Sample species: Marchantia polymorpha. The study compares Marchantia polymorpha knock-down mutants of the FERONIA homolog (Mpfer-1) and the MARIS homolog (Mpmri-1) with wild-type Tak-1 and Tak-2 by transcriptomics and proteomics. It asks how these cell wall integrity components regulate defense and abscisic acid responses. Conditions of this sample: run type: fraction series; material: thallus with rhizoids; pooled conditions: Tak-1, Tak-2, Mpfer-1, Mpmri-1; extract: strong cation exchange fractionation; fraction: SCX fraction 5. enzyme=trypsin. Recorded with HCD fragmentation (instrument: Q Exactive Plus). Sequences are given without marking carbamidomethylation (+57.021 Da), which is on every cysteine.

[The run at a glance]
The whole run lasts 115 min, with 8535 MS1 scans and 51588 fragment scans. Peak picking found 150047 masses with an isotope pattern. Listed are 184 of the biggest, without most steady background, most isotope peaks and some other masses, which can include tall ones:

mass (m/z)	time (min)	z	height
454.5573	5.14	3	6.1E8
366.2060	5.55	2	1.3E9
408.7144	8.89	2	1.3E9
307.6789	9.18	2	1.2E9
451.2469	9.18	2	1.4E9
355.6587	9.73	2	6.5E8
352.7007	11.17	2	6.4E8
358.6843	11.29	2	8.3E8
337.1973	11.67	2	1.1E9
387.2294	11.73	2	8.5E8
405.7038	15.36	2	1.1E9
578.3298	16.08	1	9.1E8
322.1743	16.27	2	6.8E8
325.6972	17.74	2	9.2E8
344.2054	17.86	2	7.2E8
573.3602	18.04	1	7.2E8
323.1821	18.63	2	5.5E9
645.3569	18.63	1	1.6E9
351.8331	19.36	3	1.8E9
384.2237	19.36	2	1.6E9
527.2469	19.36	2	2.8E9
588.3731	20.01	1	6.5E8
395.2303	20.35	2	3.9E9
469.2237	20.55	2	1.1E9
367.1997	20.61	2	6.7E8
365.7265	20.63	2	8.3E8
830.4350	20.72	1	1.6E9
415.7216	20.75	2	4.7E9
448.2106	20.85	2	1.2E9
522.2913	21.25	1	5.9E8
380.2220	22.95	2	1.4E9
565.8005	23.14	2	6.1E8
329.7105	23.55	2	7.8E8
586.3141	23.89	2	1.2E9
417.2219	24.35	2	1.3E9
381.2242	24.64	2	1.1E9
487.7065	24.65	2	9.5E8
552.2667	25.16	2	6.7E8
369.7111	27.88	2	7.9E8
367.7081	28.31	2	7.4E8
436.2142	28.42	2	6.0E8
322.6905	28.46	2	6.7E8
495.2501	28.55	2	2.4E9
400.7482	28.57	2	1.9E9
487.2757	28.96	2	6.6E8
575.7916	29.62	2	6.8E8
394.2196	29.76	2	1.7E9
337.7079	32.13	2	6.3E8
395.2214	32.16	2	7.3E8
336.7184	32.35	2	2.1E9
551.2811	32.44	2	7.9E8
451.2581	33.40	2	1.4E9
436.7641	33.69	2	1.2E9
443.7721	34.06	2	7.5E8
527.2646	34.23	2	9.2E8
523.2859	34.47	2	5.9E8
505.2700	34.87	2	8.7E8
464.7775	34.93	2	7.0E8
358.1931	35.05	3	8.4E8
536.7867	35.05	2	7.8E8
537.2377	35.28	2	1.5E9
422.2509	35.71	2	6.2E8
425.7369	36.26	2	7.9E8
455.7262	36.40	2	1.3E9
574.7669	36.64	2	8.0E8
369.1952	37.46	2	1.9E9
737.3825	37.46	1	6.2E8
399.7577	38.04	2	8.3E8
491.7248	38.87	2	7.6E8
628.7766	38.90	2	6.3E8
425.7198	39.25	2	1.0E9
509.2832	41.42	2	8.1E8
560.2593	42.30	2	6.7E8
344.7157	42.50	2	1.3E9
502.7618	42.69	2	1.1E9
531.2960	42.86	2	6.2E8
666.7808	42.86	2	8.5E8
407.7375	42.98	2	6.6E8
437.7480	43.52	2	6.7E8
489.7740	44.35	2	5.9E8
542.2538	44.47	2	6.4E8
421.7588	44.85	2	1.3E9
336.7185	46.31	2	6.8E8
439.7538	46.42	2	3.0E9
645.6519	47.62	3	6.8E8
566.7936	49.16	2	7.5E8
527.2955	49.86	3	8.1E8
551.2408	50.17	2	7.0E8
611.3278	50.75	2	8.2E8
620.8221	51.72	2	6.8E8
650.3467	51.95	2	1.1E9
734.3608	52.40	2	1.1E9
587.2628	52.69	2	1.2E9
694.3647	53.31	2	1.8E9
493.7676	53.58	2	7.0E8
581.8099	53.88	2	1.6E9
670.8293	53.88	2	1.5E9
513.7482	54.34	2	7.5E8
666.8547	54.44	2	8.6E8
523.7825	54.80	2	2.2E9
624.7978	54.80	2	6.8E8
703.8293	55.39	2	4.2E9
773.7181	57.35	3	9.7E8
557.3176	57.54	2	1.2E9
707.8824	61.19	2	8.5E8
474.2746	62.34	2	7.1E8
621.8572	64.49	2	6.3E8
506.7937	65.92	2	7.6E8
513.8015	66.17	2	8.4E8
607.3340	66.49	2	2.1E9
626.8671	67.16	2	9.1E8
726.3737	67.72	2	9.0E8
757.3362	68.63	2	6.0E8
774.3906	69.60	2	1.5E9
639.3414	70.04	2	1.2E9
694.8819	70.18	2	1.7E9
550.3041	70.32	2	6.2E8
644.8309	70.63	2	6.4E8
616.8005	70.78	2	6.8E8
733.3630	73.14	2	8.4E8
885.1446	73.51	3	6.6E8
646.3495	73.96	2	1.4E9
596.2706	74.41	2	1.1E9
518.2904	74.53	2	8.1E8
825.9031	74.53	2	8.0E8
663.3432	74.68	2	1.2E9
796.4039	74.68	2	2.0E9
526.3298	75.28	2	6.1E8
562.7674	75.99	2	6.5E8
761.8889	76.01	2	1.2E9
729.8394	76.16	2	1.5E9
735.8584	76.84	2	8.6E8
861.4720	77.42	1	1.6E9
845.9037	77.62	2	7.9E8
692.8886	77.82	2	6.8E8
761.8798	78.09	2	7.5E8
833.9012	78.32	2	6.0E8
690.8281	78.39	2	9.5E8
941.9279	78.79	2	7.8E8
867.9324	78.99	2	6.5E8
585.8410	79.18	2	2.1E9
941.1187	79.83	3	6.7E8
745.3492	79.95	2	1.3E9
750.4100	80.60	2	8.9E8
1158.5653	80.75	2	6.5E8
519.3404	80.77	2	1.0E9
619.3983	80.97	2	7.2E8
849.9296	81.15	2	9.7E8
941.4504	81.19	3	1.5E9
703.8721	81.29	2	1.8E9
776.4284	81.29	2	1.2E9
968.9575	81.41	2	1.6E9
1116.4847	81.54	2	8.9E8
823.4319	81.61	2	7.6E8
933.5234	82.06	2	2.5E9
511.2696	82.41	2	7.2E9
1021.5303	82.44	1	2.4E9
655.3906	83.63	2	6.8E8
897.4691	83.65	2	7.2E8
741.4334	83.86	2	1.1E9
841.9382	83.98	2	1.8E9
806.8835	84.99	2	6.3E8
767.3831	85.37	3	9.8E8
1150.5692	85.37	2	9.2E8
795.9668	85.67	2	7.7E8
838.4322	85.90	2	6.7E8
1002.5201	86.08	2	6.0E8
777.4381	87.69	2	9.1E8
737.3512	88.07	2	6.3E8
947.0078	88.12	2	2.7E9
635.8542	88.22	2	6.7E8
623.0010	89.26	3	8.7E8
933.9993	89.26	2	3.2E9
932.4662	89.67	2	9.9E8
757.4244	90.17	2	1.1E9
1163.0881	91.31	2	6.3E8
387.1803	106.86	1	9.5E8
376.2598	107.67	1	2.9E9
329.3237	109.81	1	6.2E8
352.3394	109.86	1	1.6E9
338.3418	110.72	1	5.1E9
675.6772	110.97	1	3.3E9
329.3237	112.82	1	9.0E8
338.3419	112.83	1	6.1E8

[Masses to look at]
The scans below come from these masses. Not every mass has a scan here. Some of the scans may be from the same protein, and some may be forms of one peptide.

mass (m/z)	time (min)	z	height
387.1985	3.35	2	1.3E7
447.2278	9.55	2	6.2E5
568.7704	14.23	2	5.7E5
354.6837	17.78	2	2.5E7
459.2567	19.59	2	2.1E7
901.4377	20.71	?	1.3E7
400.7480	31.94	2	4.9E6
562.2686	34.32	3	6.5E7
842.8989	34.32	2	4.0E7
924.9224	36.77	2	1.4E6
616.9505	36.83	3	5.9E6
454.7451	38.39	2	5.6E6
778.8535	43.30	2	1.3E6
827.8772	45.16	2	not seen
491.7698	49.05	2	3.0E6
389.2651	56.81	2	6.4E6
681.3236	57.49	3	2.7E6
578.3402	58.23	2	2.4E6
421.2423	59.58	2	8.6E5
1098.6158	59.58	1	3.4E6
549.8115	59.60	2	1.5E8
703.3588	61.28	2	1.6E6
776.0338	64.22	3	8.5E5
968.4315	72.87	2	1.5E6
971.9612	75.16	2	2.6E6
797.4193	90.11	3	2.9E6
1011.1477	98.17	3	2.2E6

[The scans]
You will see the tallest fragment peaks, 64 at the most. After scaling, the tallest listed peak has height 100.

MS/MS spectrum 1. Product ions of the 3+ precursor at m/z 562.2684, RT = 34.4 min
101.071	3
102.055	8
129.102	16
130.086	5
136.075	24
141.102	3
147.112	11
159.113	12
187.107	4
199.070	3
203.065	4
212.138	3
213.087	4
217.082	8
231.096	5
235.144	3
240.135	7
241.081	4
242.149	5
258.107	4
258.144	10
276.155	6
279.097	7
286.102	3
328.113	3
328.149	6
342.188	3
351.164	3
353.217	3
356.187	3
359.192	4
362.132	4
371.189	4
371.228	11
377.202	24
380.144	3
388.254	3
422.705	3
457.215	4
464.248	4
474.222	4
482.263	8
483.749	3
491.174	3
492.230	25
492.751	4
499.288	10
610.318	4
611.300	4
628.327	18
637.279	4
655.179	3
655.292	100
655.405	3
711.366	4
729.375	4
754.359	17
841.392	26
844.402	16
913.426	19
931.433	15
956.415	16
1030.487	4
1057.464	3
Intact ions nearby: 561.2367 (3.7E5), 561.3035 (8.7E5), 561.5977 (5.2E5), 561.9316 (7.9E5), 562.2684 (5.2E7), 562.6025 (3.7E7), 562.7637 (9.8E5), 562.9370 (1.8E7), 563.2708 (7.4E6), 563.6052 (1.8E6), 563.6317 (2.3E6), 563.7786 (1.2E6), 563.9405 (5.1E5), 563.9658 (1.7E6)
What each peak is: {"147.112": "y1", "276.155": "y2", "377.202": "y3", "492.230": "y4", "655.292": "y5", "328.149": "y5²⁺", "754.359": "y6", "841.392": "y7", "956.415": "y8", "1057.464": "y9", "258.144": "b2", "371.228": "b3", "499.288": "b4", "628.327": "b5", "729.375": "b6", "844.402": "b7", "422.705": "b7²⁺", "931.433": "b8", "129.102": "y1-H2O", "130.086": "y1-NH3", "359.192": "y3-H2O", "474.222": "y4-H2O", "637.279": "y5-H2O", "240.135": "b2-H2O", "353.217": "b3-H2O", "482.263": "b4-NH3", "610.318": "b5-H2O", "611.300": "b5-NH3", "711.366": "b6-H2O", "356.187": "b6-H2O²⁺", "913.426": "b8-H2O", "457.215": "b8-H2O²⁺", "159.113": "int(SV-CO)", "187.107": "int(SV)", "199.070": "int(TD-H2O)", "203.065": "int(DS)", "213.087": "int(ET-H2O)", "217.082": "int(TD)", "231.096": "int(ET)", "242.149": "int(LQ)", "258.107": "int(QE)", "279.097": "int(YD)", "362.132": "int(YDT-H2O)", "371.189": "int(ELQ)", "380.144": "int(YDT)", "101.071": "Q immonium", "102.055": "E immonium", "136.075": "Y immonium"}
Top hit: KELQETDSVYDTEK (confidence 0.99)
From: RuBisCO large subunit-binding protein subunit alpha, chloroplastic (AXG93_509s1240, A0A176WBB0)

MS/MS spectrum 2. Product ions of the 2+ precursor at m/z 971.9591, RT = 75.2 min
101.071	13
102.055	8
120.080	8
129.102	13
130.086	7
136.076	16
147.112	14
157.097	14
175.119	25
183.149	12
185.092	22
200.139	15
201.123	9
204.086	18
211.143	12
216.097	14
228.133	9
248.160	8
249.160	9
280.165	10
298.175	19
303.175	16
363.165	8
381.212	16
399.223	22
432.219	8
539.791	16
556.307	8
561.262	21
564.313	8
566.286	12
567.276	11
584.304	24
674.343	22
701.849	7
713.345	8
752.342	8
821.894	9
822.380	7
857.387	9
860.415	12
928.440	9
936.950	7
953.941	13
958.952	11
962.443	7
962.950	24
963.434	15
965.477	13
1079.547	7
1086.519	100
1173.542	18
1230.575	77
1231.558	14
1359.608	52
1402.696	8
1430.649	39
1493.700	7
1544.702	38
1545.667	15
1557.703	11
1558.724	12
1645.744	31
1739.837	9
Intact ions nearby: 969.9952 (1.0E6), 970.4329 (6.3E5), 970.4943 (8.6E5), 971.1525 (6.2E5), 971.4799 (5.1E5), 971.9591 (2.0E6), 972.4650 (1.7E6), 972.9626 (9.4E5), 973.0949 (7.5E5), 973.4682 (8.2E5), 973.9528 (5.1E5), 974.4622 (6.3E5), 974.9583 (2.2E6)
What each peak is: {"175.119": "y1", "303.175": "y2", "432.219": "y3", "561.262": "y4", "674.343": "y5", "860.415": "y6", "1086.519": "y8", "1173.542": "y9", "1230.575": "y10", "1359.608": "y11", "1430.649": "y12", "1544.702": "y13", "1645.744": "y14", "928.440": "y16²⁺", "185.092": "b2", "298.175": "b3", "399.223": "b4", "584.304": "b6", "713.345": "b7", "857.387": "b9", "280.165": "b3-H2O", "381.212": "b4-H2O", "566.286": "b6-H2O", "567.276": "b6-NH3", "1493.700": "b14-H2O", "157.097": "a2", "556.307": "a6", "962.950": "parent-H2O²⁺", "963.434": "parent-NH3²⁺", "183.149": "int(PL-CO)", "211.143": "int(PL)", "216.097": "int(TN)", "101.071": "Q immonium", "102.055": "E immonium"}
Top hit: SPLTNAEGSPEWIEEQR (confidence 0.99)
From: Uncharacterized protein (AXG93_1420s1150, A0A176VY93)

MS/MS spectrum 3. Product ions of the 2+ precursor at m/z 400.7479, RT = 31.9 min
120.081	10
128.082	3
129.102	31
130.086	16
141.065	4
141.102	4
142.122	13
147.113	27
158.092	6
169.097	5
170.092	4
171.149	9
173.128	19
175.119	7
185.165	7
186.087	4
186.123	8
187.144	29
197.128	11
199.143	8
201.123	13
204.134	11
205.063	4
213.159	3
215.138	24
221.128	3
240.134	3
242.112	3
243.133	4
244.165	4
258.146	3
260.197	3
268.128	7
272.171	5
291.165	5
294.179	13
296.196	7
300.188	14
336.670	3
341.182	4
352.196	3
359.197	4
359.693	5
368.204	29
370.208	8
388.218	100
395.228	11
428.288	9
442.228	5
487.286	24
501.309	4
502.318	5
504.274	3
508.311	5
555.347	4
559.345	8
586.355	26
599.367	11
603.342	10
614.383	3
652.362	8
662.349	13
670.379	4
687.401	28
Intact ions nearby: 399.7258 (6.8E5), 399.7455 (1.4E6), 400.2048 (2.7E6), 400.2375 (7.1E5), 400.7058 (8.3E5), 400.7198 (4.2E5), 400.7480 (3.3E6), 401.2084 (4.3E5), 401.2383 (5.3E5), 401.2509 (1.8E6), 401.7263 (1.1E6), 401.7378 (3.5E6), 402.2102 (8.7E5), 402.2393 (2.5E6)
What each peak is: {"147.113": "y1", "204.134": "y2", "291.165": "y3", "388.218": "y4", "487.286": "y5", "586.355": "y6", "687.401": "y7", "215.138": "b2", "129.102": "y1-H2O", "130.086": "y1-NH3", "186.123": "y2-H2O", "370.208": "y4-H2O", "670.379": "y7-NH3", "197.128": "b2-H2O", "296.196": "b3-H2O", "187.144": "a2", "171.149": "int(VV-CO)", "173.128": "int(TV-CO)", "199.143": "int(VV)", "201.123": "int(TV)", "242.112": "int(PSG)", "341.182": "int(VPSG)"}
Top hit: ITVVPSGK (confidence 0.99)
From: Nucleolar GTP-binding protein 1 (Mp_6g16060, A0AAF6BSK5)

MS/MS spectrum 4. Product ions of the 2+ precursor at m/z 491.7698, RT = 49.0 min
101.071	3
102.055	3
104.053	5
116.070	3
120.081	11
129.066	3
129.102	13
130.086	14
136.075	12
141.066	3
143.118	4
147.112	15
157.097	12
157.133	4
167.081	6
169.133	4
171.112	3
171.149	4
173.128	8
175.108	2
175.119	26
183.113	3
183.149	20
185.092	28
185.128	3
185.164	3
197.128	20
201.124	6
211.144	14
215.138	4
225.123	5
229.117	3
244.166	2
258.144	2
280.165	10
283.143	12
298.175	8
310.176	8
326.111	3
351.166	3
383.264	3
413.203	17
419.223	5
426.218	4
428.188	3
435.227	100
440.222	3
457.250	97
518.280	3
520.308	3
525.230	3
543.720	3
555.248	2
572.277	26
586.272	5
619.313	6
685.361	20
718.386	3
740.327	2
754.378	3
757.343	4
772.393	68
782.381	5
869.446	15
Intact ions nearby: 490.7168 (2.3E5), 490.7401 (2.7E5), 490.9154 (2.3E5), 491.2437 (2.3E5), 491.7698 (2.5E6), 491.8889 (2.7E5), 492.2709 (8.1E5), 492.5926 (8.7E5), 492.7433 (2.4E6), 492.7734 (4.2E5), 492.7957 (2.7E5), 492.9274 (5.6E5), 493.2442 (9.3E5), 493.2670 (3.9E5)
What each peak is: {"175.119": "y1", "457.250": "y4", "572.277": "y5", "685.361": "y6", "772.393": "y7", "869.446": "y8", "435.227": "y8²⁺", "211.144": "b2", "298.175": "b3", "440.222": "y4-NH3", "555.248": "y5-NH3", "754.378": "y7-H2O", "426.218": "y8-H2O²⁺", "280.165": "b3-H2O", "183.149": "a2", "157.097": "int(PS-CO)", "167.081": "int(PS-H2O)", "173.128": "int(SI-CO)", "183.113": "int(SI-H2O)", "185.092": "int(PS)", "201.124": "int(SI)", "229.117": "int(ID)", "413.203": "int(PSID)"}
Top hit: LPSIDPNAR (confidence 0.99)
From: Nucleolar GTP-binding protein 1 (Mp_6g16060, A0AAF6BSK5)

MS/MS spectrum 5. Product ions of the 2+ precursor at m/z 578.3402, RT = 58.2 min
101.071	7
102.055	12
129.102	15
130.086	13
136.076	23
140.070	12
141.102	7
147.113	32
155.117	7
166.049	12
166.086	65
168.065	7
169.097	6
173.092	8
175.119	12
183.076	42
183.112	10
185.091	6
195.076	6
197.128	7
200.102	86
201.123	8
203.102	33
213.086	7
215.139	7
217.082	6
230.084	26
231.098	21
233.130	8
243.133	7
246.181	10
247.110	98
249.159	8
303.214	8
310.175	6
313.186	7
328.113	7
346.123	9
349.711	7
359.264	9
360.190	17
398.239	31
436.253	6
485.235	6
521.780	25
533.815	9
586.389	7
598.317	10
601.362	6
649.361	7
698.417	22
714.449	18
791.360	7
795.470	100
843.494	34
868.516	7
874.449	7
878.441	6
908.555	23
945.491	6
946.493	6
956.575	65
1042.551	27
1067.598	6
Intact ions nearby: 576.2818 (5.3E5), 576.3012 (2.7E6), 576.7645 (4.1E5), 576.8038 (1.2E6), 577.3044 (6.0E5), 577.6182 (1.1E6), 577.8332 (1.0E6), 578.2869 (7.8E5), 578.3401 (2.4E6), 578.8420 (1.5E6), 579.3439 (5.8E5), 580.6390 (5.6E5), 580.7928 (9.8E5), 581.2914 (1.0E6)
What each peak is: {"147.113": "y1", "246.181": "y2", "359.264": "y3", "586.389": "y5", "714.449": "y6", "843.494": "y7", "956.575": "y8", "200.102": "b2", "313.186": "b3", "129.102": "y1-H2O", "130.086": "y1-NH3", "1067.598": "y9-NH3", "533.815": "y9-H2O²⁺", "183.076": "b2-NH3", "485.235": "int(LEQN)", "101.071": "Q immonium", "102.055": "E immonium"}
Top hit: AQLEQNLLVK (confidence 0.99)
From: SMP-30/Gluconolactonase/LRE-like region domain-containing protein (MARPO_0040s0001, A0A2R6WNE1)
Probable co-eluting peptide: VM(ox)LPPGAIAAAK/2 at m/z 577.83, with b2 247.110, y7 601.362, y8 698.417, y9 795.470, y10 908.555

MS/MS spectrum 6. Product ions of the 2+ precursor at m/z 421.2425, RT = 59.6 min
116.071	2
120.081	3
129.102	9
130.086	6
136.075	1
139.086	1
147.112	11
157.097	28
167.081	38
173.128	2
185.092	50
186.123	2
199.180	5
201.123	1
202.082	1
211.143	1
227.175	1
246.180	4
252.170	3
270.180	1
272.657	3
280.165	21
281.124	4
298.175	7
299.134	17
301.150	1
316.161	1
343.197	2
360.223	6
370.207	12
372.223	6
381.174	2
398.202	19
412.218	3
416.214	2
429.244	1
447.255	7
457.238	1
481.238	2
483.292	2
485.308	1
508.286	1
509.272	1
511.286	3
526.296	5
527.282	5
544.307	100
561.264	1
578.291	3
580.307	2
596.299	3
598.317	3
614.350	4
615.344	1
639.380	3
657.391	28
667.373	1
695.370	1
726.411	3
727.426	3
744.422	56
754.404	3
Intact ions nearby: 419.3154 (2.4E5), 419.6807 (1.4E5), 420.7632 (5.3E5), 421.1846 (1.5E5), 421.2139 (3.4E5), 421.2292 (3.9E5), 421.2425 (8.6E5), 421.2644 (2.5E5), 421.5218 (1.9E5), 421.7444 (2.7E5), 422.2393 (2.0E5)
What each peak is: {"147.112": "y1", "246.180": "y2", "360.223": "y3", "447.255": "y4", "544.307": "y5", "272.657": "y5²⁺", "657.391": "y6", "744.422": "y7", "185.092": "b2", "298.175": "b3", "596.299": "b6", "695.370": "b7", "129.102": "y1-H2O", "130.086": "y1-NH3", "343.197": "y3-NH3", "429.244": "y4-H2O", "526.296": "y5-H2O", "527.282": "y5-NH3", "639.380": "y6-H2O", "726.411": "y7-H2O", "167.081": "b2-H2O", "280.165": "b3-H2O", "578.291": "b6-H2O", "157.097": "a2", "270.180": "a3", "667.373": "a7", "173.128": "int(SL-CO)", "201.123": "int(SL)", "202.082": "int(SN)", "211.143": "int(LP)", "281.124": "int(PSN-H2O)", "299.134": "int(PSN)", "301.150": "int(SNV)", "398.202": "int(PSNV)", "412.218": "int(LPSN)"}
Top hit: PSLPSNVK (confidence 0.99)
From: Rhodanese domain-containing protein (Mp_6g00590, A0AAF6BM43)

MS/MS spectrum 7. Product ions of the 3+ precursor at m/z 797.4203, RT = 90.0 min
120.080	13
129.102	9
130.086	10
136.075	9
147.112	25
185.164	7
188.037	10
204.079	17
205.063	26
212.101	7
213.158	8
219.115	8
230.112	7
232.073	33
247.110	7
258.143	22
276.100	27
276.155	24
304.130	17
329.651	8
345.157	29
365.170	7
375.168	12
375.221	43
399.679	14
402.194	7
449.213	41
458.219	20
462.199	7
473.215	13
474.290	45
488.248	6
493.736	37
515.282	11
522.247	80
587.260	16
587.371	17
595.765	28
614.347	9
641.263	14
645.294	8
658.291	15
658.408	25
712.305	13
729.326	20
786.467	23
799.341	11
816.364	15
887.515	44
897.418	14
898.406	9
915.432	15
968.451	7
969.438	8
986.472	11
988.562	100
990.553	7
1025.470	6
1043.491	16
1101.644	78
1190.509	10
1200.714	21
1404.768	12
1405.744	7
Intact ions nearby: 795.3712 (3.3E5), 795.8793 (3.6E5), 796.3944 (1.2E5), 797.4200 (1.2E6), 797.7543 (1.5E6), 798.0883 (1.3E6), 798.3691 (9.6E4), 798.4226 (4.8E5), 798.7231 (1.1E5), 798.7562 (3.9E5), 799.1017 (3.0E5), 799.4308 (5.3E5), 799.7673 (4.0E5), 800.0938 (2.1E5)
What each peak is: {"147.112": "y1", "276.155": "y2", "375.221": "y3", "474.290": "y4", "587.371": "y5", "658.408": "y6", "786.467": "y7", "887.515": "y8", "988.562": "y9", "1101.644": "y10", "1200.714": "y11", "1404.768": "y13", "232.073": "b2", "345.157": "b3", "473.215": "b4", "587.260": "b5", "658.291": "b6", "729.326": "b7", "816.364": "b8", "915.432": "b9", "986.472": "b10", "1043.491": "b11", "129.102": "y1-H2O", "130.086": "y1-NH3", "258.143": "y2-H2O", "641.263": "b6-NH3", "712.305": "b7-NH3", "799.341": "b8-NH3", "897.418": "b9-H2O", "898.406": "b9-NH3", "968.451": "b10-H2O", "969.438": "b10-NH3", "1025.470": "b11-H2O", "204.079": "a2", "185.164": "int(VL-CO)", "205.063": "int(GM(ox))", "212.101": "int(TQ-H2O)", "213.158": "int(VL)", "219.115": "int(M(ox)V-CO)", "230.112": "int(TQ)", "247.110": "int(M(ox)V)", "276.100": "int(AGM(ox))", "304.130": "int(GM(ox)V)", "375.168": "int(VAGM(ox))", "402.194": "int(TTQA)"}
Top hit: CALQNAASVAGM(ox)VLTTQAIVVEK (confidence 0.99)
From: RuBisCO large subunit-binding protein subunit alpha, chloroplastic (AXG93_509s1240, A0A176WBB0)

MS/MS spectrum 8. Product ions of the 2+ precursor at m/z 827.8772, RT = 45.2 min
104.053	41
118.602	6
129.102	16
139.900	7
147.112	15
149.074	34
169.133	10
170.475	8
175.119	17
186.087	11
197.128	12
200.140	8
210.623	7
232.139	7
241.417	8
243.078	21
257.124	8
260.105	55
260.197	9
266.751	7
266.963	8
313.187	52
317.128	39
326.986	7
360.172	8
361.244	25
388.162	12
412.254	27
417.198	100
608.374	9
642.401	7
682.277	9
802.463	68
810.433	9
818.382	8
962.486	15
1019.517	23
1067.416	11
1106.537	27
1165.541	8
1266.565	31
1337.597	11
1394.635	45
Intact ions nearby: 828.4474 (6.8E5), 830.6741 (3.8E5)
What each peak is: {"147.112": "y1", "260.197": "y2", "361.244": "y3", "802.463": "y8", "962.486": "y9", "1019.517": "y10", "1106.537": "y11", "1266.565": "y12", "1337.597": "y13", "1394.635": "y14", "260.105": "b2", "317.128": "b3", "388.162": "b4", "129.102": "y1-H2O", "243.078": "b2-NH3", "186.087": "int(QG)", "257.124": "int(QGA)", "104.053": "M immonium"}
Top hit: MQGACSGCPSSAVTLK with an M+1 precursor (confidence 0.99)
From: Scaffold protein Nfu/NifU N-terminal domain-containing protein (AXG93_1757s1120, A0A176WNW8)

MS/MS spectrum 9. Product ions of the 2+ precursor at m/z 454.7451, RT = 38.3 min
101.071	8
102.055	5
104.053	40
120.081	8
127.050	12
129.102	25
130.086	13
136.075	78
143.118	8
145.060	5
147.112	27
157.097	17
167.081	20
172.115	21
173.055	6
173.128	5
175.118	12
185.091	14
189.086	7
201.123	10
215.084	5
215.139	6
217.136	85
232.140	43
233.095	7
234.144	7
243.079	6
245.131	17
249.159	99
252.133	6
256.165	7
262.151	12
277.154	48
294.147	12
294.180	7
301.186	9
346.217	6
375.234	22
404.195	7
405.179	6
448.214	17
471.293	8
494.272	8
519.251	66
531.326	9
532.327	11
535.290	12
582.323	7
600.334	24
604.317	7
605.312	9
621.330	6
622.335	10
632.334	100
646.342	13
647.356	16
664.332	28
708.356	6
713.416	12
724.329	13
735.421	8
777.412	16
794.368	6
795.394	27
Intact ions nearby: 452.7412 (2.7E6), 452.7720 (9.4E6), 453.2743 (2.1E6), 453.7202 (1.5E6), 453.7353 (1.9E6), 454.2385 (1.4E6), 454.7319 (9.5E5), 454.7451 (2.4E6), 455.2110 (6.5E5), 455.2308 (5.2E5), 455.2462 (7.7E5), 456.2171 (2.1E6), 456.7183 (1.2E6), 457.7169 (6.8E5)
What each peak is: {"175.118": "y1", "232.140": "y2", "448.214": "y4", "519.251": "y5", "632.334": "y6", "795.394": "y7", "277.154": "b2", "249.159": "a2", "145.060": "int(DG-CO)", "173.055": "int(DG)", "136.075": "Y immonium"}
Top hit: LYIATDGR (confidence 0.99)
From: Uncharacterized protein (AXG93_4875s1300, A0A176WMN6)

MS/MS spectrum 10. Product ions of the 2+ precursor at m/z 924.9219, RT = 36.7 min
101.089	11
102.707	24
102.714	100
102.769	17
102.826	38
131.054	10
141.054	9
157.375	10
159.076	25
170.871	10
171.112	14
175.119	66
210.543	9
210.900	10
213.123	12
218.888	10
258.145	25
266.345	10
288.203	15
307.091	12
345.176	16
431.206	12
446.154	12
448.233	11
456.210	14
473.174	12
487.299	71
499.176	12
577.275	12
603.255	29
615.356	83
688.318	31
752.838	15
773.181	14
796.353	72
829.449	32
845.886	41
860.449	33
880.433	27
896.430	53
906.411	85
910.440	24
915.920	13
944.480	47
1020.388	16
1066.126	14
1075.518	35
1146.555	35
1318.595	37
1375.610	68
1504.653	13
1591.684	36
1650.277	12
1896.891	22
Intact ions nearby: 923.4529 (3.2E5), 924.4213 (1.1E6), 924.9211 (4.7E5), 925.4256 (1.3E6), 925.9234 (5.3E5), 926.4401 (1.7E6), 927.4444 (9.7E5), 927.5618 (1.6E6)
What each peak is: {"175.119": "y1", "487.299": "y4", "615.356": "y5", "829.449": "y7", "944.480": "y8", "1075.518": "y9", "1146.555": "y10", "1318.595": "y12", "1375.610": "y13", "688.318": "y13²⁺", "1504.653": "y14", "752.838": "y14²⁺", "1591.684": "y15", "796.353": "y15²⁺", "845.886": "y16²⁺", "159.076": "b2", "258.145": "b3", "345.176": "b4", "1020.388": "b11", "456.210": "b5-H2O", "915.920": "parent-H2O²⁺", "171.112": "int(AV)"}
Top hit: SAVSEGGDAMDVDQPSKR (confidence 0.99)
From: Nucleolar GTP-binding protein 1 (Mp_6g16060, A0AAF6BSK5)

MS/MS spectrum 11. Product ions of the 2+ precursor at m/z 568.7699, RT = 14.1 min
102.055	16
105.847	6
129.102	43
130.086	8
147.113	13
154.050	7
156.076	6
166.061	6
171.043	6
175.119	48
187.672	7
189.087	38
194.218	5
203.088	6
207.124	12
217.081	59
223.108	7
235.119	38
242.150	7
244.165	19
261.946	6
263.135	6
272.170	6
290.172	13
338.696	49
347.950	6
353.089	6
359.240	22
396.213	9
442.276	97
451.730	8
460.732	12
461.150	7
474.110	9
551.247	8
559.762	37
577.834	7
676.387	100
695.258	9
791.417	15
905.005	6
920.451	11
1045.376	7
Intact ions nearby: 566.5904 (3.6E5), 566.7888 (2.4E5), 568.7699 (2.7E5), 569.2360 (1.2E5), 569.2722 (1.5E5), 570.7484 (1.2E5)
What each peak is: {"175.119": "y1", "442.276": "y4", "290.172": "y5²⁺", "676.387": "y6", "338.696": "y6²⁺", "791.417": "y7", "396.213": "y7²⁺", "920.451": "y8", "460.732": "y8²⁺", "217.081": "b2", "461.150": "b4", "695.258": "b6", "451.730": "y8-H2O²⁺", "189.087": "a2", "559.762": "parent-H2O²⁺", "207.124": "int(PH-CO)", "235.119": "int(PH)", "102.055": "E immonium"}
Top hit: SEEDPHPAVR (confidence 0.99)
From: Uncharacterized protein (AXG93_1420s1150, A0A176VY93)

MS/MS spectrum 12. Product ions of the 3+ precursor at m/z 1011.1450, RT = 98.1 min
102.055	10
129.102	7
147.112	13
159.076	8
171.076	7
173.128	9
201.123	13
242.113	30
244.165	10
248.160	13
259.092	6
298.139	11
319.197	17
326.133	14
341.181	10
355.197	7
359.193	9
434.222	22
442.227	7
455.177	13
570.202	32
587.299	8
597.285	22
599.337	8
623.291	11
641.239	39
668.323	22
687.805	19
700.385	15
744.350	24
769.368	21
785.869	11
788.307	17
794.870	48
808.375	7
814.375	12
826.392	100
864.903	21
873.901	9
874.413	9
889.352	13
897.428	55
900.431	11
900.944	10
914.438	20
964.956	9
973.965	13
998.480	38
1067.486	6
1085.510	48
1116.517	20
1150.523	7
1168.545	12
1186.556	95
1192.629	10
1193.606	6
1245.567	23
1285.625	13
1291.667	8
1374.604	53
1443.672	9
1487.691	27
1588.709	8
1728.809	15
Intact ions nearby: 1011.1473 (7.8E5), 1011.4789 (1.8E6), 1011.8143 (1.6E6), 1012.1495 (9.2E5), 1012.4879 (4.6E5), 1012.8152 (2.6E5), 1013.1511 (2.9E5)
What each peak is: {"147.112": "y1", "248.160": "y2", "319.197": "y3", "434.222": "y4", "597.285": "y5", "668.323": "y6", "769.368": "y7", "826.392": "y8", "897.428": "y9", "998.480": "y10", "1085.510": "y11", "1186.556": "y12", "1285.625": "y13", "326.133": "b3", "455.177": "b4", "570.202": "b5", "641.239": "b6", "788.307": "b7", "889.352": "b8", "1116.517": "b10", "1245.567": "b11", "623.291": "b11²⁺", "1374.604": "b12", "687.805": "b12²⁺", "1487.691": "b13", "744.350": "b13²⁺", "794.870": "b14²⁺", "873.901": "b16²⁺", "973.965": "b18²⁺", "129.102": "y1-H2O", "808.375": "y8-H2O", "1067.486": "y11-H2O", "1168.545": "y12-H2O", "785.869": "b14-H2O²⁺", "814.375": "b15-H2O²⁺", "1728.809": "b16-H2O", "864.903": "b16-H2O²⁺", "914.438": "b17-H2O²⁺", "964.956": "b18-H2O²⁺", "298.139": "a3", "159.076": "int(TG)", "173.128": "int(TV-CO)", "201.123": "int(TV)", "259.092": "int(EE)", "359.193": "int(TGTV)", "102.055": "E immonium"}
Top hit: (pyro)-QDVEDAFTKVEEITGTVTSTAGTAYDATK (confidence 0.99)
From: Rhodanese domain-containing protein (Mp_6g00590, A0AAF6BM43)

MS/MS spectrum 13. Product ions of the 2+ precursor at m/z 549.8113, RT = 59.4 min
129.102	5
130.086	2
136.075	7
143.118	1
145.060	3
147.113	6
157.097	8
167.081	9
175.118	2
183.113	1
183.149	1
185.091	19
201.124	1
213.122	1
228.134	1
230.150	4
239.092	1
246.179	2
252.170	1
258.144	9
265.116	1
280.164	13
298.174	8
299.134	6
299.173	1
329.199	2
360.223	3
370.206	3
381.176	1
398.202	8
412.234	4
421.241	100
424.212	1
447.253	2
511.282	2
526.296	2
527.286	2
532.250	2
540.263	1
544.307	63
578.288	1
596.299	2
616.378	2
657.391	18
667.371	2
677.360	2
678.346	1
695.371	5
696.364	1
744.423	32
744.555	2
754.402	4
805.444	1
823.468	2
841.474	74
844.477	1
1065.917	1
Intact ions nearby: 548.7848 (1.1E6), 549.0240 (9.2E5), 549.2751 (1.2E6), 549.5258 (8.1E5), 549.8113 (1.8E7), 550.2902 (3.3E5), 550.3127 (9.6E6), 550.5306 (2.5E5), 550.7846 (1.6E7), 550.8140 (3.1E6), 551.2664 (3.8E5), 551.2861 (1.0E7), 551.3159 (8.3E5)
Relative to scan 6, this peptide measures about 257.14 Da heavier. The two peak together, so the shorter may have broken off the longer in the ion source. Recurring here: scan 6's y1, y2, y3, y4, y5, y6 and y7.
What each peak is: {"147.113": "y1", "246.179": "y2", "360.223": "y3", "447.253": "y4", "544.307": "y5", "657.391": "y6", "329.199": "y6²⁺", "744.423": "y7", "841.474": "y8", "421.241": "y8²⁺", "145.060": "b2", "258.144": "b3", "129.102": "y1-H2O", "130.086": "y1-NH3", "526.296": "y5-H2O", "527.286": "y5-NH3", "823.468": "y8-H2O", "412.234": "y8-H2O²⁺", "230.150": "a3", "157.097": "int(PS-CO)", "167.081": "int(PS-H2O)", "183.113": "int(SL-H2O)", "185.091": "int(PS)", "201.124": "int(SL)", "280.164": "int(IPS-H2O)", "298.174": "int(IPS)", "299.134": "int(PSN)", "398.202": "int(PSNV)", "596.299": "int(PSLPSN)"}
Top hit: SGIPSLPSNVK (confidence 0.99)
From: Rhodanese domain-containing protein (Mp_6g00590, A0AAF6BM43)

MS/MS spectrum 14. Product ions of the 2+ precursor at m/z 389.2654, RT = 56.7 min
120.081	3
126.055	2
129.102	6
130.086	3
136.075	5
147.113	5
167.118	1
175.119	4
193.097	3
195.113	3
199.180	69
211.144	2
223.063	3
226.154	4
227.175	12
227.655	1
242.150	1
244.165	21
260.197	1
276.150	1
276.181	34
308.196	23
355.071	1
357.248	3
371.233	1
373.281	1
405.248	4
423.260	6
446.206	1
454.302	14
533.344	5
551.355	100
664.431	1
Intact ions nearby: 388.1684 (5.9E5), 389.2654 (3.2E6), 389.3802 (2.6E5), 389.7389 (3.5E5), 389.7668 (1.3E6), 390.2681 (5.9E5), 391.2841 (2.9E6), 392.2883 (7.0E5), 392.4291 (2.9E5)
What each peak is: {"147.113": "y1", "244.165": "y2", "357.248": "y3", "454.302": "y4", "227.655": "y4²⁺", "551.355": "y5", "276.181": "y5²⁺", "227.175": "b2", "129.102": "y1-H2O", "130.086": "y1-NH3", "226.154": "y2-H2O", "199.180": "a2", "167.118": "int(PP-CO)", "195.113": "int(PP)", "211.144": "int(IP)", "308.196": "int(IPP)", "405.248": "int(PPLP)"}
Top hit: IIPPLPK (confidence 0.99)
From: Uncharacterized protein (AXG93_4875s1300, A0A176WMN6)

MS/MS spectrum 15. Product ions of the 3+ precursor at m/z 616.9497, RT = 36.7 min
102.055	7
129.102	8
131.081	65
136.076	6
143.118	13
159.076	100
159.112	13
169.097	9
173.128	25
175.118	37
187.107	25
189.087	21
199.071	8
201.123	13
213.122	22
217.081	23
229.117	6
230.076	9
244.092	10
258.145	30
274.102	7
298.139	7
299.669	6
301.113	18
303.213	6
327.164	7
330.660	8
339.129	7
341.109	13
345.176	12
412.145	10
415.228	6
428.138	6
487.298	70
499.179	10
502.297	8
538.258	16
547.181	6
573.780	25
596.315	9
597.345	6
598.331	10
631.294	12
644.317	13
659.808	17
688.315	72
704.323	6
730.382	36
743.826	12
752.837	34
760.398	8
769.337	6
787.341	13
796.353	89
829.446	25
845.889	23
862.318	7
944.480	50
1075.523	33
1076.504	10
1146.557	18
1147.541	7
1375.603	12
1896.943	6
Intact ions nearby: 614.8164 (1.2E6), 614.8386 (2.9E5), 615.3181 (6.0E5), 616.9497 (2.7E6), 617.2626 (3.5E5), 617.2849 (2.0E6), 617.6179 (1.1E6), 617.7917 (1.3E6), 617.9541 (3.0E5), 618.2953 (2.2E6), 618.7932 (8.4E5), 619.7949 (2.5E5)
Same neutral mass as scan 10, in a different charge state and at about the same time. The peaks in common include that scan's y7, y8, y9, y10, y13²⁺, y14²⁺, y15²⁺ and y16²⁺.
What each peak is: {"175.118": "y1", "303.213": "y2", "487.298": "y4", "730.382": "y6", "829.446": "y7", "415.228": "y7²⁺", "944.480": "y8", "1075.523": "y9", "538.258": "y9²⁺", "1146.557": "y10", "573.780": "y10²⁺", "631.294": "y11²⁺", "659.808": "y12²⁺", "688.315": "y13²⁺", "752.837": "y14²⁺", "796.353": "y15²⁺", "845.889": "y16²⁺", "159.076": "b2", "258.145": "b3", "345.176": "b4", "597.345": "y5-H2O", "598.331": "y5-NH3", "299.669": "y5-NH3²⁺", "743.826": "y14-H2O²⁺", "787.341": "y15-H2O²⁺", "327.164": "b4-H2O", "131.081": "a2", "159.112": "int(VS-CO)", "169.097": "int(VS-H2O)", "187.107": "int(VS)", "189.087": "int(SE-CO)", "199.071": "int(SE-H2O)", "217.081": "int(SE)", "230.076": "int(GGD)", "244.092": "int(DQ)", "274.102": "int(SEG)", "301.113": "int(GGDA)", "102.055": "E immonium"}
Top hit: SAVSEGGDAMDVDQPSKR (confidence 0.99)
From: Nucleolar GTP-binding protein 1 (Mp_6g16060, A0AAF6BSK5)

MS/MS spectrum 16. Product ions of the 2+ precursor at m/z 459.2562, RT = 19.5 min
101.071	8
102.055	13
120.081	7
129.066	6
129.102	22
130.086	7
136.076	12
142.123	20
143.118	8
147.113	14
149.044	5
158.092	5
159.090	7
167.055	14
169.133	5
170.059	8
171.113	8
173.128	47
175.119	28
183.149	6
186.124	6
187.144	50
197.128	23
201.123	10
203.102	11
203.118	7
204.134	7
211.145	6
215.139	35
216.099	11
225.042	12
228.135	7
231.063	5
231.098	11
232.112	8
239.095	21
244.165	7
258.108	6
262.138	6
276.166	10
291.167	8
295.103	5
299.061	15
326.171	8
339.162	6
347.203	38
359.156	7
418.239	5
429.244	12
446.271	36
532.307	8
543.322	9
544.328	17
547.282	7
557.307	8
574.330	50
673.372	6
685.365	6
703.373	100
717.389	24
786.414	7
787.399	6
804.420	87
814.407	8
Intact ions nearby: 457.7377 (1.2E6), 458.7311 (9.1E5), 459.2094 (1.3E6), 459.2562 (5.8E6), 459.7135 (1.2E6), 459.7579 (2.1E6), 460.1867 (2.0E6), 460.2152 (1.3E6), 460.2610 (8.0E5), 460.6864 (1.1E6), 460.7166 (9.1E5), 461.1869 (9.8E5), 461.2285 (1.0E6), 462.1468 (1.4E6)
What each peak is: {"175.119": "y1", "276.166": "y2", "347.203": "y3", "446.271": "y4", "574.330": "y5", "703.373": "y6", "804.420": "y7", "215.139": "b2", "158.092": "y1-NH3", "429.244": "y4-NH3", "557.307": "y5-NH3", "685.365": "y6-H2O", "786.414": "y7-H2O", "787.399": "y7-NH3", "197.128": "b2-H2O", "326.171": "b3-H2O", "187.144": "a2", "143.118": "int(VA-CO)", "171.113": "int(VA)", "203.102": "int(TE-CO)", "228.135": "int(QV)", "231.098": "int(TE)", "258.108": "int(EQ)", "359.156": "int(TEQ)", "101.071": "Q immonium", "102.055": "E immonium"}
Top hit: ITEQVATR (confidence 0.99)
From: Nucleolar GTP-binding protein 1 (Mp_6g16060, A0AAF6BSK5)

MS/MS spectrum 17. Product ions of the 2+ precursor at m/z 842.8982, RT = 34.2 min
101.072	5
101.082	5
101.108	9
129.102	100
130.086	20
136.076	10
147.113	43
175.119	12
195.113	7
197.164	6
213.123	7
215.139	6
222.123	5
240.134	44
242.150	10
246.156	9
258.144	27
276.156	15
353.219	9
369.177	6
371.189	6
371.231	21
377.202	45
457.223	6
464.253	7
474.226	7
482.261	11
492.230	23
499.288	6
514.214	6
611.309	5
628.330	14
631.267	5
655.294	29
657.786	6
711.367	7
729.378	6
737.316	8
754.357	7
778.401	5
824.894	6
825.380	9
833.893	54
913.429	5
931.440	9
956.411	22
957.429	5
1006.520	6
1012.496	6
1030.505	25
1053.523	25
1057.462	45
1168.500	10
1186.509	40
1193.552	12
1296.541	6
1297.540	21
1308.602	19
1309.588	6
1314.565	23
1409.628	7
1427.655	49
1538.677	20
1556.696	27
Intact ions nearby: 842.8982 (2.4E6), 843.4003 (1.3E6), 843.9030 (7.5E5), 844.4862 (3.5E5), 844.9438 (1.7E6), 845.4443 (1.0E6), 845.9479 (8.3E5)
The same neutral mass as scan 1, in a different charge state and at about the same time. Recurring here: scan 1's y1, y2, y3, y4, y5, y6, y8 and y9.
What each peak is: {"147.113": "y1", "276.156": "y2", "377.202": "y3", "492.230": "y4", "655.294": "y5", "754.357": "y6", "956.411": "y8", "1057.462": "y9", "1186.509": "y10", "1314.565": "y11", "657.786": "y11²⁺", "1427.655": "y12", "1556.696": "y13", "258.144": "b2", "371.231": "b3", "499.288": "b4", "628.330": "b5", "729.378": "b6", "931.440": "b8", "1030.505": "b9", "1193.552": "b10", "1308.602": "b11", "1409.628": "b12", "1538.677": "b13", "129.102": "y1-H2O", "130.086": "y1-NH3", "474.226": "y4-H2O", "1168.500": "y10-H2O", "1296.541": "y11-H2O", "1297.540": "y11-NH3", "240.134": "b2-H2O", "353.219": "b3-H2O", "482.261": "b4-NH3", "611.309": "b5-NH3", "711.367": "b6-H2O", "913.429": "b8-H2O", "457.223": "b8-H2O²⁺", "1012.496": "b9-H2O", "101.108": "a1", "833.893": "parent-H2O²⁺", "242.150": "int(LQ)", "101.072": "Q immonium", "136.076": "Y immonium"}
Top hit: KELQETDSVYDTEK (confidence 0.99)
From: RuBisCO large subunit-binding protein subunit alpha, chloroplastic (AXG93_509s1240, A0A176WBB0)

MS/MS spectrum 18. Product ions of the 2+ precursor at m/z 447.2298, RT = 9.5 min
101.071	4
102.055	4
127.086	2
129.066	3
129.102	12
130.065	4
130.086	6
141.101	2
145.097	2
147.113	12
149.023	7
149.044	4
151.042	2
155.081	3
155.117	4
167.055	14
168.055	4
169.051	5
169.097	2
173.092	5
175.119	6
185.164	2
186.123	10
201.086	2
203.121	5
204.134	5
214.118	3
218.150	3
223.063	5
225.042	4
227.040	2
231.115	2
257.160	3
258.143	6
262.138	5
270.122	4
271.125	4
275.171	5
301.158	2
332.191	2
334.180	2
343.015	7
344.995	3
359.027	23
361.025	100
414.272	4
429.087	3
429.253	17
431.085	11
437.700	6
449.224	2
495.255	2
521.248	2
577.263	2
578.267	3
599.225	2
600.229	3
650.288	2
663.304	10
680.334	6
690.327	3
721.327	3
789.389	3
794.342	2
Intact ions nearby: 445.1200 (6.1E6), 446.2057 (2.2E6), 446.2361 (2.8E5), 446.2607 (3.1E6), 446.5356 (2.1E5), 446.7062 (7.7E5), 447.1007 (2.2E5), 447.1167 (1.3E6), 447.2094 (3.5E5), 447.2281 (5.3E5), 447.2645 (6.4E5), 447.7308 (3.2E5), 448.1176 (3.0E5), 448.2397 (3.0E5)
What each peak is: {"147.113": "y1", "275.171": "y2", "332.191": "y3", "495.255": "y4", "680.334": "y6", "214.118": "b2", "129.102": "y1-H2O", "130.086": "y1-NH3", "257.160": "y2-H2O", "258.143": "y2-NH3", "663.304": "y6-NH3", "186.123": "a2", "101.071": "Q immonium"}
Top hit: NVNAYGQK (confidence 0.80)
From: Uncharacterized protein (AXG93_3217s1360, A0A176VWE3), if the peptide is right

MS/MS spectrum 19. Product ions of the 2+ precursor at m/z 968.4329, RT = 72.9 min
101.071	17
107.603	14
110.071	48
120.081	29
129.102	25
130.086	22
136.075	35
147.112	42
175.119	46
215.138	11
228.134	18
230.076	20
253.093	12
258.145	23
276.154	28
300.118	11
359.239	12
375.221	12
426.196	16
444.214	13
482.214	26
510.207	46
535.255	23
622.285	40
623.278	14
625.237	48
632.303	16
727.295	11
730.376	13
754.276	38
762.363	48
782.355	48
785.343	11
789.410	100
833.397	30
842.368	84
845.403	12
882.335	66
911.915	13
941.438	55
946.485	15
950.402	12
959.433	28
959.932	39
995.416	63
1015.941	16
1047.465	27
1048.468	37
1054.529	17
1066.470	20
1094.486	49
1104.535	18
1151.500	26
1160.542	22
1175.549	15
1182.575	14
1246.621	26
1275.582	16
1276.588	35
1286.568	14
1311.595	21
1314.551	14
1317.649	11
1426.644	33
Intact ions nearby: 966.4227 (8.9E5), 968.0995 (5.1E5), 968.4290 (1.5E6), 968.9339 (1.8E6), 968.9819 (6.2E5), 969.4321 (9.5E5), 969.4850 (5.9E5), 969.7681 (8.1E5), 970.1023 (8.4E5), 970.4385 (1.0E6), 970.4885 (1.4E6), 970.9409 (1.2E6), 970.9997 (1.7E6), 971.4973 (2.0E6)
What each peak is: {"147.112": "y1", "276.154": "y2", "375.221": "y3", "535.255": "y4", "622.285": "y5", "785.343": "y6", "842.368": "y7", "941.438": "y8", "1054.529": "y9", "1182.575": "y10", "1426.644": "y12", "782.355": "y13²⁺", "510.207": "b5", "625.237": "b6", "754.276": "b7", "882.335": "b8", "995.416": "b9", "1094.486": "b10", "1151.500": "b11", "129.102": "y1-H2O", "130.086": "y1-NH3", "258.145": "y2-H2O", "482.214": "a5", "253.093": "int(HD)", "101.071": "Q immonium", "110.071": "H immonium", "120.081": "F immonium", "136.075": "Y immonium"}
Top hit: AN(-nh3)GFHDEQIVGYSCVEK (confidence 0.70)
From: Uncharacterized protein (AXG93_4875s1300, A0A176WMN6), if the peptide is right

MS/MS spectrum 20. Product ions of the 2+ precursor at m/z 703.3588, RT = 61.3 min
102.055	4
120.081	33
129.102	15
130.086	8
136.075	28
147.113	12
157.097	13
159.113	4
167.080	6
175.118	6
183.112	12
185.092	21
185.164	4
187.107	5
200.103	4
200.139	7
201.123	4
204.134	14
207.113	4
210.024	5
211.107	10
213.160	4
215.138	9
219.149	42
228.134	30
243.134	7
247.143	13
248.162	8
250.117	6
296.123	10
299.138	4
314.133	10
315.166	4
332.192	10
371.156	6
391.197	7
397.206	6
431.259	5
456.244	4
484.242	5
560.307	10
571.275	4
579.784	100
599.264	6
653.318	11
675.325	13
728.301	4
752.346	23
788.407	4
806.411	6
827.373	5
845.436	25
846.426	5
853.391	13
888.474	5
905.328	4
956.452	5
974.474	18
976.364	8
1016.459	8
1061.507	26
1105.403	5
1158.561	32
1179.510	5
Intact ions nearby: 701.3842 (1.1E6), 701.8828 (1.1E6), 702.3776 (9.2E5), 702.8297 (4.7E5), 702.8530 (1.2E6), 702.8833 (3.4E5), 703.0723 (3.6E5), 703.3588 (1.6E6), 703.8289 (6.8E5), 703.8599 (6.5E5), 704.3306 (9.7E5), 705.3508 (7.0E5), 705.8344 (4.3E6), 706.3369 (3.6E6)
What each peak is: {"147.113": "y1", "204.134": "y2", "332.192": "y3", "431.259": "y4", "560.307": "y5", "675.325": "y6", "788.407": "y7", "845.436": "y8", "974.474": "y9", "1061.507": "y10", "1158.561": "y11", "579.784": "y11²⁺", "653.318": "y12²⁺", "247.143": "b2", "129.102": "y1-H2O", "130.086": "y1-NH3", "187.107": "y2-NH3", "315.166": "y3-NH3", "571.275": "y11-NH3²⁺", "219.149": "a2", "157.097": "int(PS-CO)", "167.080": "int(PS-H2O)", "185.092": "int(PS)", "200.139": "int(VQ-CO)", "228.134": "int(VQ)", "296.123": "int(PSE-H2O)", "314.133": "int(PSE)", "371.156": "int(PSEG)", "484.242": "int(PSEGI)", "599.264": "int(PSEGID)", "102.055": "E immonium", "120.081": "F immonium"}
Top hit: VFPSEGIDEVQGK with an M+1 precursor (confidence 0.99)
From: Uncharacterized protein (AXG93_4875s1300, A0A176WMN6)

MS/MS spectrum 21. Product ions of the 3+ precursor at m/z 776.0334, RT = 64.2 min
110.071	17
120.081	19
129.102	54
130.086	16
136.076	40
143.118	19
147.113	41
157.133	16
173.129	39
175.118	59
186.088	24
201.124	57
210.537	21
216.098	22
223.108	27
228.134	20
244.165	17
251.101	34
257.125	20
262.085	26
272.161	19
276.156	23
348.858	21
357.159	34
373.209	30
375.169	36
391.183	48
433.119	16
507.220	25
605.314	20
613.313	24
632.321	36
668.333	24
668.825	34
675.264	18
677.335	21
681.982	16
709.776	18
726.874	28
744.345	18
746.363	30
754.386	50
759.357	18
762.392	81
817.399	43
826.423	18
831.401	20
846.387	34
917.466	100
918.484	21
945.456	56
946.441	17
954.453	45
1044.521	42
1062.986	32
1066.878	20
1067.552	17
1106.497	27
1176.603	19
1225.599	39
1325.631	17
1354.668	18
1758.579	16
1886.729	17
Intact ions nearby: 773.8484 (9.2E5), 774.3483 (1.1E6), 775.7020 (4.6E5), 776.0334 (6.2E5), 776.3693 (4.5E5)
What each peak is: {"175.118": "y1", "632.321": "y6", "746.363": "y7", "817.399": "y8", "954.453": "y9", "1067.552": "y10", "1225.599": "y12", "613.313": "y12²⁺", "677.335": "y13²⁺", "726.874": "y14²⁺", "762.392": "y15²⁺", "826.423": "y16²⁺", "1062.986": "y20²⁺", "1106.497": "y21²⁺", "201.124": "b2", "668.333": "y13-H2O²⁺", "668.825": "y13-NH3²⁺", "173.129": "a2", "272.161": "int(ASL)", "433.119": "int(SDDD)", "110.071": "H immonium"}
Top hit: ISDDDQQAVQASLHANPAAMSR with an M+1 precursor (confidence 0.99)
From: Dof-type domain-containing protein (AXG93_1989s1050, A0A176VQH9)

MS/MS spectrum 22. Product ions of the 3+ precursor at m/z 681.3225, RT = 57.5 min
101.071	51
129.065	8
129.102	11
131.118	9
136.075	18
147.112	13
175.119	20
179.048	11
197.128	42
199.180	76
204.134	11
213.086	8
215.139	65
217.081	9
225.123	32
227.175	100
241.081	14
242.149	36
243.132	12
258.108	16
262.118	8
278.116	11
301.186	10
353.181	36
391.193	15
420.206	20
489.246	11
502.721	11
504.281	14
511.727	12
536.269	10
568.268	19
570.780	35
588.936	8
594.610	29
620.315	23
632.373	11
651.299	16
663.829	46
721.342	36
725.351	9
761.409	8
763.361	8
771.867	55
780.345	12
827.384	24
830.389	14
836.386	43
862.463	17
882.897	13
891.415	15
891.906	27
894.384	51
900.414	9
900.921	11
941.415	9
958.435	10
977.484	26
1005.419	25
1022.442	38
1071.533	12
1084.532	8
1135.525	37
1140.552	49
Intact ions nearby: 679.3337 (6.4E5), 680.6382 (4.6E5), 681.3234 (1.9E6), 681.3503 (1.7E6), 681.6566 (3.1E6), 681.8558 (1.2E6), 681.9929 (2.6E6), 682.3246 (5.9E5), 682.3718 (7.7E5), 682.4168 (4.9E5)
What each peak is: {"175.119": "y1", "391.193": "y3", "504.281": "y4", "632.373": "y5", "761.409": "y6", "862.463": "y7", "977.484": "y8", "489.246": "y8²⁺", "1140.552": "y9", "570.780": "y9²⁺", "620.315": "y10²⁺", "663.829": "y11²⁺", "721.342": "y12²⁺", "771.867": "y13²⁺", "836.386": "y14²⁺", "900.414": "y15²⁺", "243.132": "b2", "763.361": "y13-NH3²⁺", "827.384": "y14-H2O²⁺", "891.415": "y15-H2O²⁺", "891.906": "y15-NH3²⁺", "225.123": "b2-H2O", "353.181": "b3-H2O", "215.139": "a2", "217.081": "int(TD)", "242.149": "int(LQ)", "258.108": "int(QE)", "101.071": "Q immonium", "136.075": "Y immonium", "900.921": "y15²⁺ M+1"}
Top hit: ELQETDSVYDTEKLSER (confidence 0.99)
From: RuBisCO large subunit-binding protein subunit alpha, chloroplastic (AXG93_509s1240, A0A176WBB0)

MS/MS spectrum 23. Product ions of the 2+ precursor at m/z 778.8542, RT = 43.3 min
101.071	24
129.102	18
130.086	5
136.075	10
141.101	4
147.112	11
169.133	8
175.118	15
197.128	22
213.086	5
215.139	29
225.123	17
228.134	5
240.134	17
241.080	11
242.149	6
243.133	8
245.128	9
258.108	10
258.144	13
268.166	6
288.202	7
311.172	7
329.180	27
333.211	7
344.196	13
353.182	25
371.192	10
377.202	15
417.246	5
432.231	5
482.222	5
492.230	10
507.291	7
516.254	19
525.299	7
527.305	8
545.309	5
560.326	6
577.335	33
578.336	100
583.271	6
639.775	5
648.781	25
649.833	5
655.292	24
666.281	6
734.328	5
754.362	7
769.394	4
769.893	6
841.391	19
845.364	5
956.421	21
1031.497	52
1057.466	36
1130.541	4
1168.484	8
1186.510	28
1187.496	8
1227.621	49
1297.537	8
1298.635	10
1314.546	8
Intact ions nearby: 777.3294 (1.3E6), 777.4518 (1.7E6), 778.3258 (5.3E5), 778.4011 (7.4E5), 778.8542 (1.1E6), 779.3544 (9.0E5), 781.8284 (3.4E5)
Relative to scan 17, this peptide measures about 128.09 Da lighter. Shared peaks include that scan's y1, y3, y4, y5, y6, y8, y9 and y10. Shifted by that mass: that scan's b4 to 371.192 (b3 here).
What each peak is: {"147.112": "y1", "377.202": "y3", "492.230": "y4", "655.292": "y5", "754.362": "y6", "841.391": "y7", "956.421": "y8", "1057.466": "y9", "1186.510": "y10", "243.133": "b2", "371.192": "b3", "129.102": "y1-H2O", "130.086": "y1-NH3", "258.144": "y2-H2O", "1297.537": "y11-NH3", "648.781": "y11-H2O²⁺", "225.123": "b2-H2O", "353.182": "b3-H2O", "482.222": "b4-H2O", "583.271": "b5-H2O", "215.139": "a2", "101.071": "Q immonium", "136.075": "Y immonium"}
Top hit: ELQETDSVYDTEK (confidence 0.99)
From: RuBisCO large subunit-binding protein subunit alpha, chloroplastic (AXG93_509s1240, A0A176WBB0)
Probable co-eluting peptide: EKAPVPTVEEATER/2 at m/z 778.40, with y1 175.118, b3 329.180, b5 525.299, y6 734.328, y9 1031.497, y11 1227.621

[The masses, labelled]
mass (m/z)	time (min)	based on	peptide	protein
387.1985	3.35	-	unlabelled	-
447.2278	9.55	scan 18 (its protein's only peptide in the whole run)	NVNAYGQK (uncertain)	Uncharacterized protein (A0A176VWE3), if the peptide is right (rests on one peptide)
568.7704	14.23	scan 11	SEEDPHPAVR	Uncharacterized protein (A0A176VY93)
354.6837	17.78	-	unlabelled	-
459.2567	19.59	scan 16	ITEQVATR	Nucleolar GTP-binding protein 1 (A0AAF6BSK5)
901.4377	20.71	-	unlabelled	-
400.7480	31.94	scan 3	ITVVPSGK	Nucleolar GTP-binding protein 1 (A0AAF6BSK5)
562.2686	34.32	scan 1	KELQETDSVYDTEK	RuBisCO large subunit-binding protein subunit alpha, chloroplastic (A0A176WBB0)
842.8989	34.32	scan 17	KELQETDSVYDTEK	RuBisCO large subunit-binding protein subunit alpha, chloroplastic (A0A176WBB0)
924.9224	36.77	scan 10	SAVSEGGDAMDVDQPSKR	Nucleolar GTP-binding protein 1 (A0AAF6BSK5)
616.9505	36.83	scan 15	SAVSEGGDAMDVDQPSKR	Nucleolar GTP-binding protein 1 (A0AAF6BSK5)
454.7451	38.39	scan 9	LYIATDGR	Uncharacterized protein (A0A176WMN6)
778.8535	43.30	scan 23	ELQETDSVYDTEK	RuBisCO large subunit-binding protein subunit alpha, chloroplastic (A0A176WBB0)
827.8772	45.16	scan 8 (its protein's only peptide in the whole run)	MQGACSGCPSSAVTLK with an M+1 precursor	Scaffold protein Nfu/NifU N-terminal domain-containing protein (A0A176WNW8) (rests on one peptide)
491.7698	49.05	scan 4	LPSIDPNAR	Nucleolar GTP-binding protein 1 (A0AAF6BSK5)
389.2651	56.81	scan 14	IIPPLPK	Uncharacterized protein (A0A176WMN6)
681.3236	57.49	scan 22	ELQETDSVYDTEKLSER	RuBisCO large subunit-binding protein subunit alpha, chloroplastic (A0A176WBB0)
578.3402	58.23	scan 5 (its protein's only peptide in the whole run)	AQLEQNLLVK	SMP-30/Gluconolactonase/LRE-like region domain-containing protein (A0A2R6WNE1) (rests on one peptide)
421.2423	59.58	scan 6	PSLPSNVK	Rhodanese domain-containing protein (A0AAF6BM43)
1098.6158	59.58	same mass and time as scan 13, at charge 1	SGIPSLPSNVK	Rhodanese domain-containing protein (A0AAF6BM43)
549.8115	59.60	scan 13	SGIPSLPSNVK	Rhodanese domain-containing protein (A0AAF6BM43)
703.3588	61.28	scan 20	VFPSEGIDEVQGK with an M+1 precursor	Uncharacterized protein (A0A176WMN6)
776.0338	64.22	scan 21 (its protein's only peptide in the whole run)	ISDDDQQAVQASLHANPAAMSR with an M+1 precursor	Dof-type domain-containing protein (A0A176VQH9) (rests on one peptide)
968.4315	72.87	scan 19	AN(-nh3)GFHDEQIVGYSCVEK (uncertain)	Uncharacterized protein (A0A176WMN6), if the peptide is right
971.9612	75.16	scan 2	SPLTNAEGSPEWIEEQR	Uncharacterized protein (A0A176VY93)
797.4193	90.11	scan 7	CALQNAASVAGM(ox)VLTTQAIVVEK	RuBisCO large subunit-binding protein subunit alpha, chloroplastic (A0A176WBB0)
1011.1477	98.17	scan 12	(pyro)-QDVEDAFTKVEEITGTVTSTAGTAYDATK	Rhodanese domain-containing protein (A0AAF6BM43)

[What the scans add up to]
- Scans 1, 7, 17, 22 and 23: 4 peptides of RuBisCO large subunit-binding protein subunit alpha, chloroplastic (AXG93_509s1240, A0A176WBB0). These scans cover residues 414-431 and 567-589 of its 605 residues.
- Scans 2 and 11: 2 peptides of Uncharacterized protein (AXG93_1420s1150, A0A176VY93). These scans cover residues 142-158 and 223-232 of its 358 residues.
- Scans 3, 4, 10, 15 and 16: 4 peptides of Nucleolar GTP-binding protein 1 (Mp_6g16060, A0AAF6BSK5). These scans cover residues 9-16, 161-169, 403-410 and 578-595 of its 670 residues.
- Scans 6, 12 and 13: 3 peptides of Rhodanese domain-containing protein (Mp_6g00590, A0AAF6BM43). These scans cover residues 83-111 and 265-275 of its 404 residues.
- Scans 9, 14 and 20: 3 peptides of Uncharacterized protein (AXG93_4875s1300, A0A176WMN6). These scans cover residues 345-357, 427-434 and 437-443 of its 581 residues. Scan 19 may belong here too.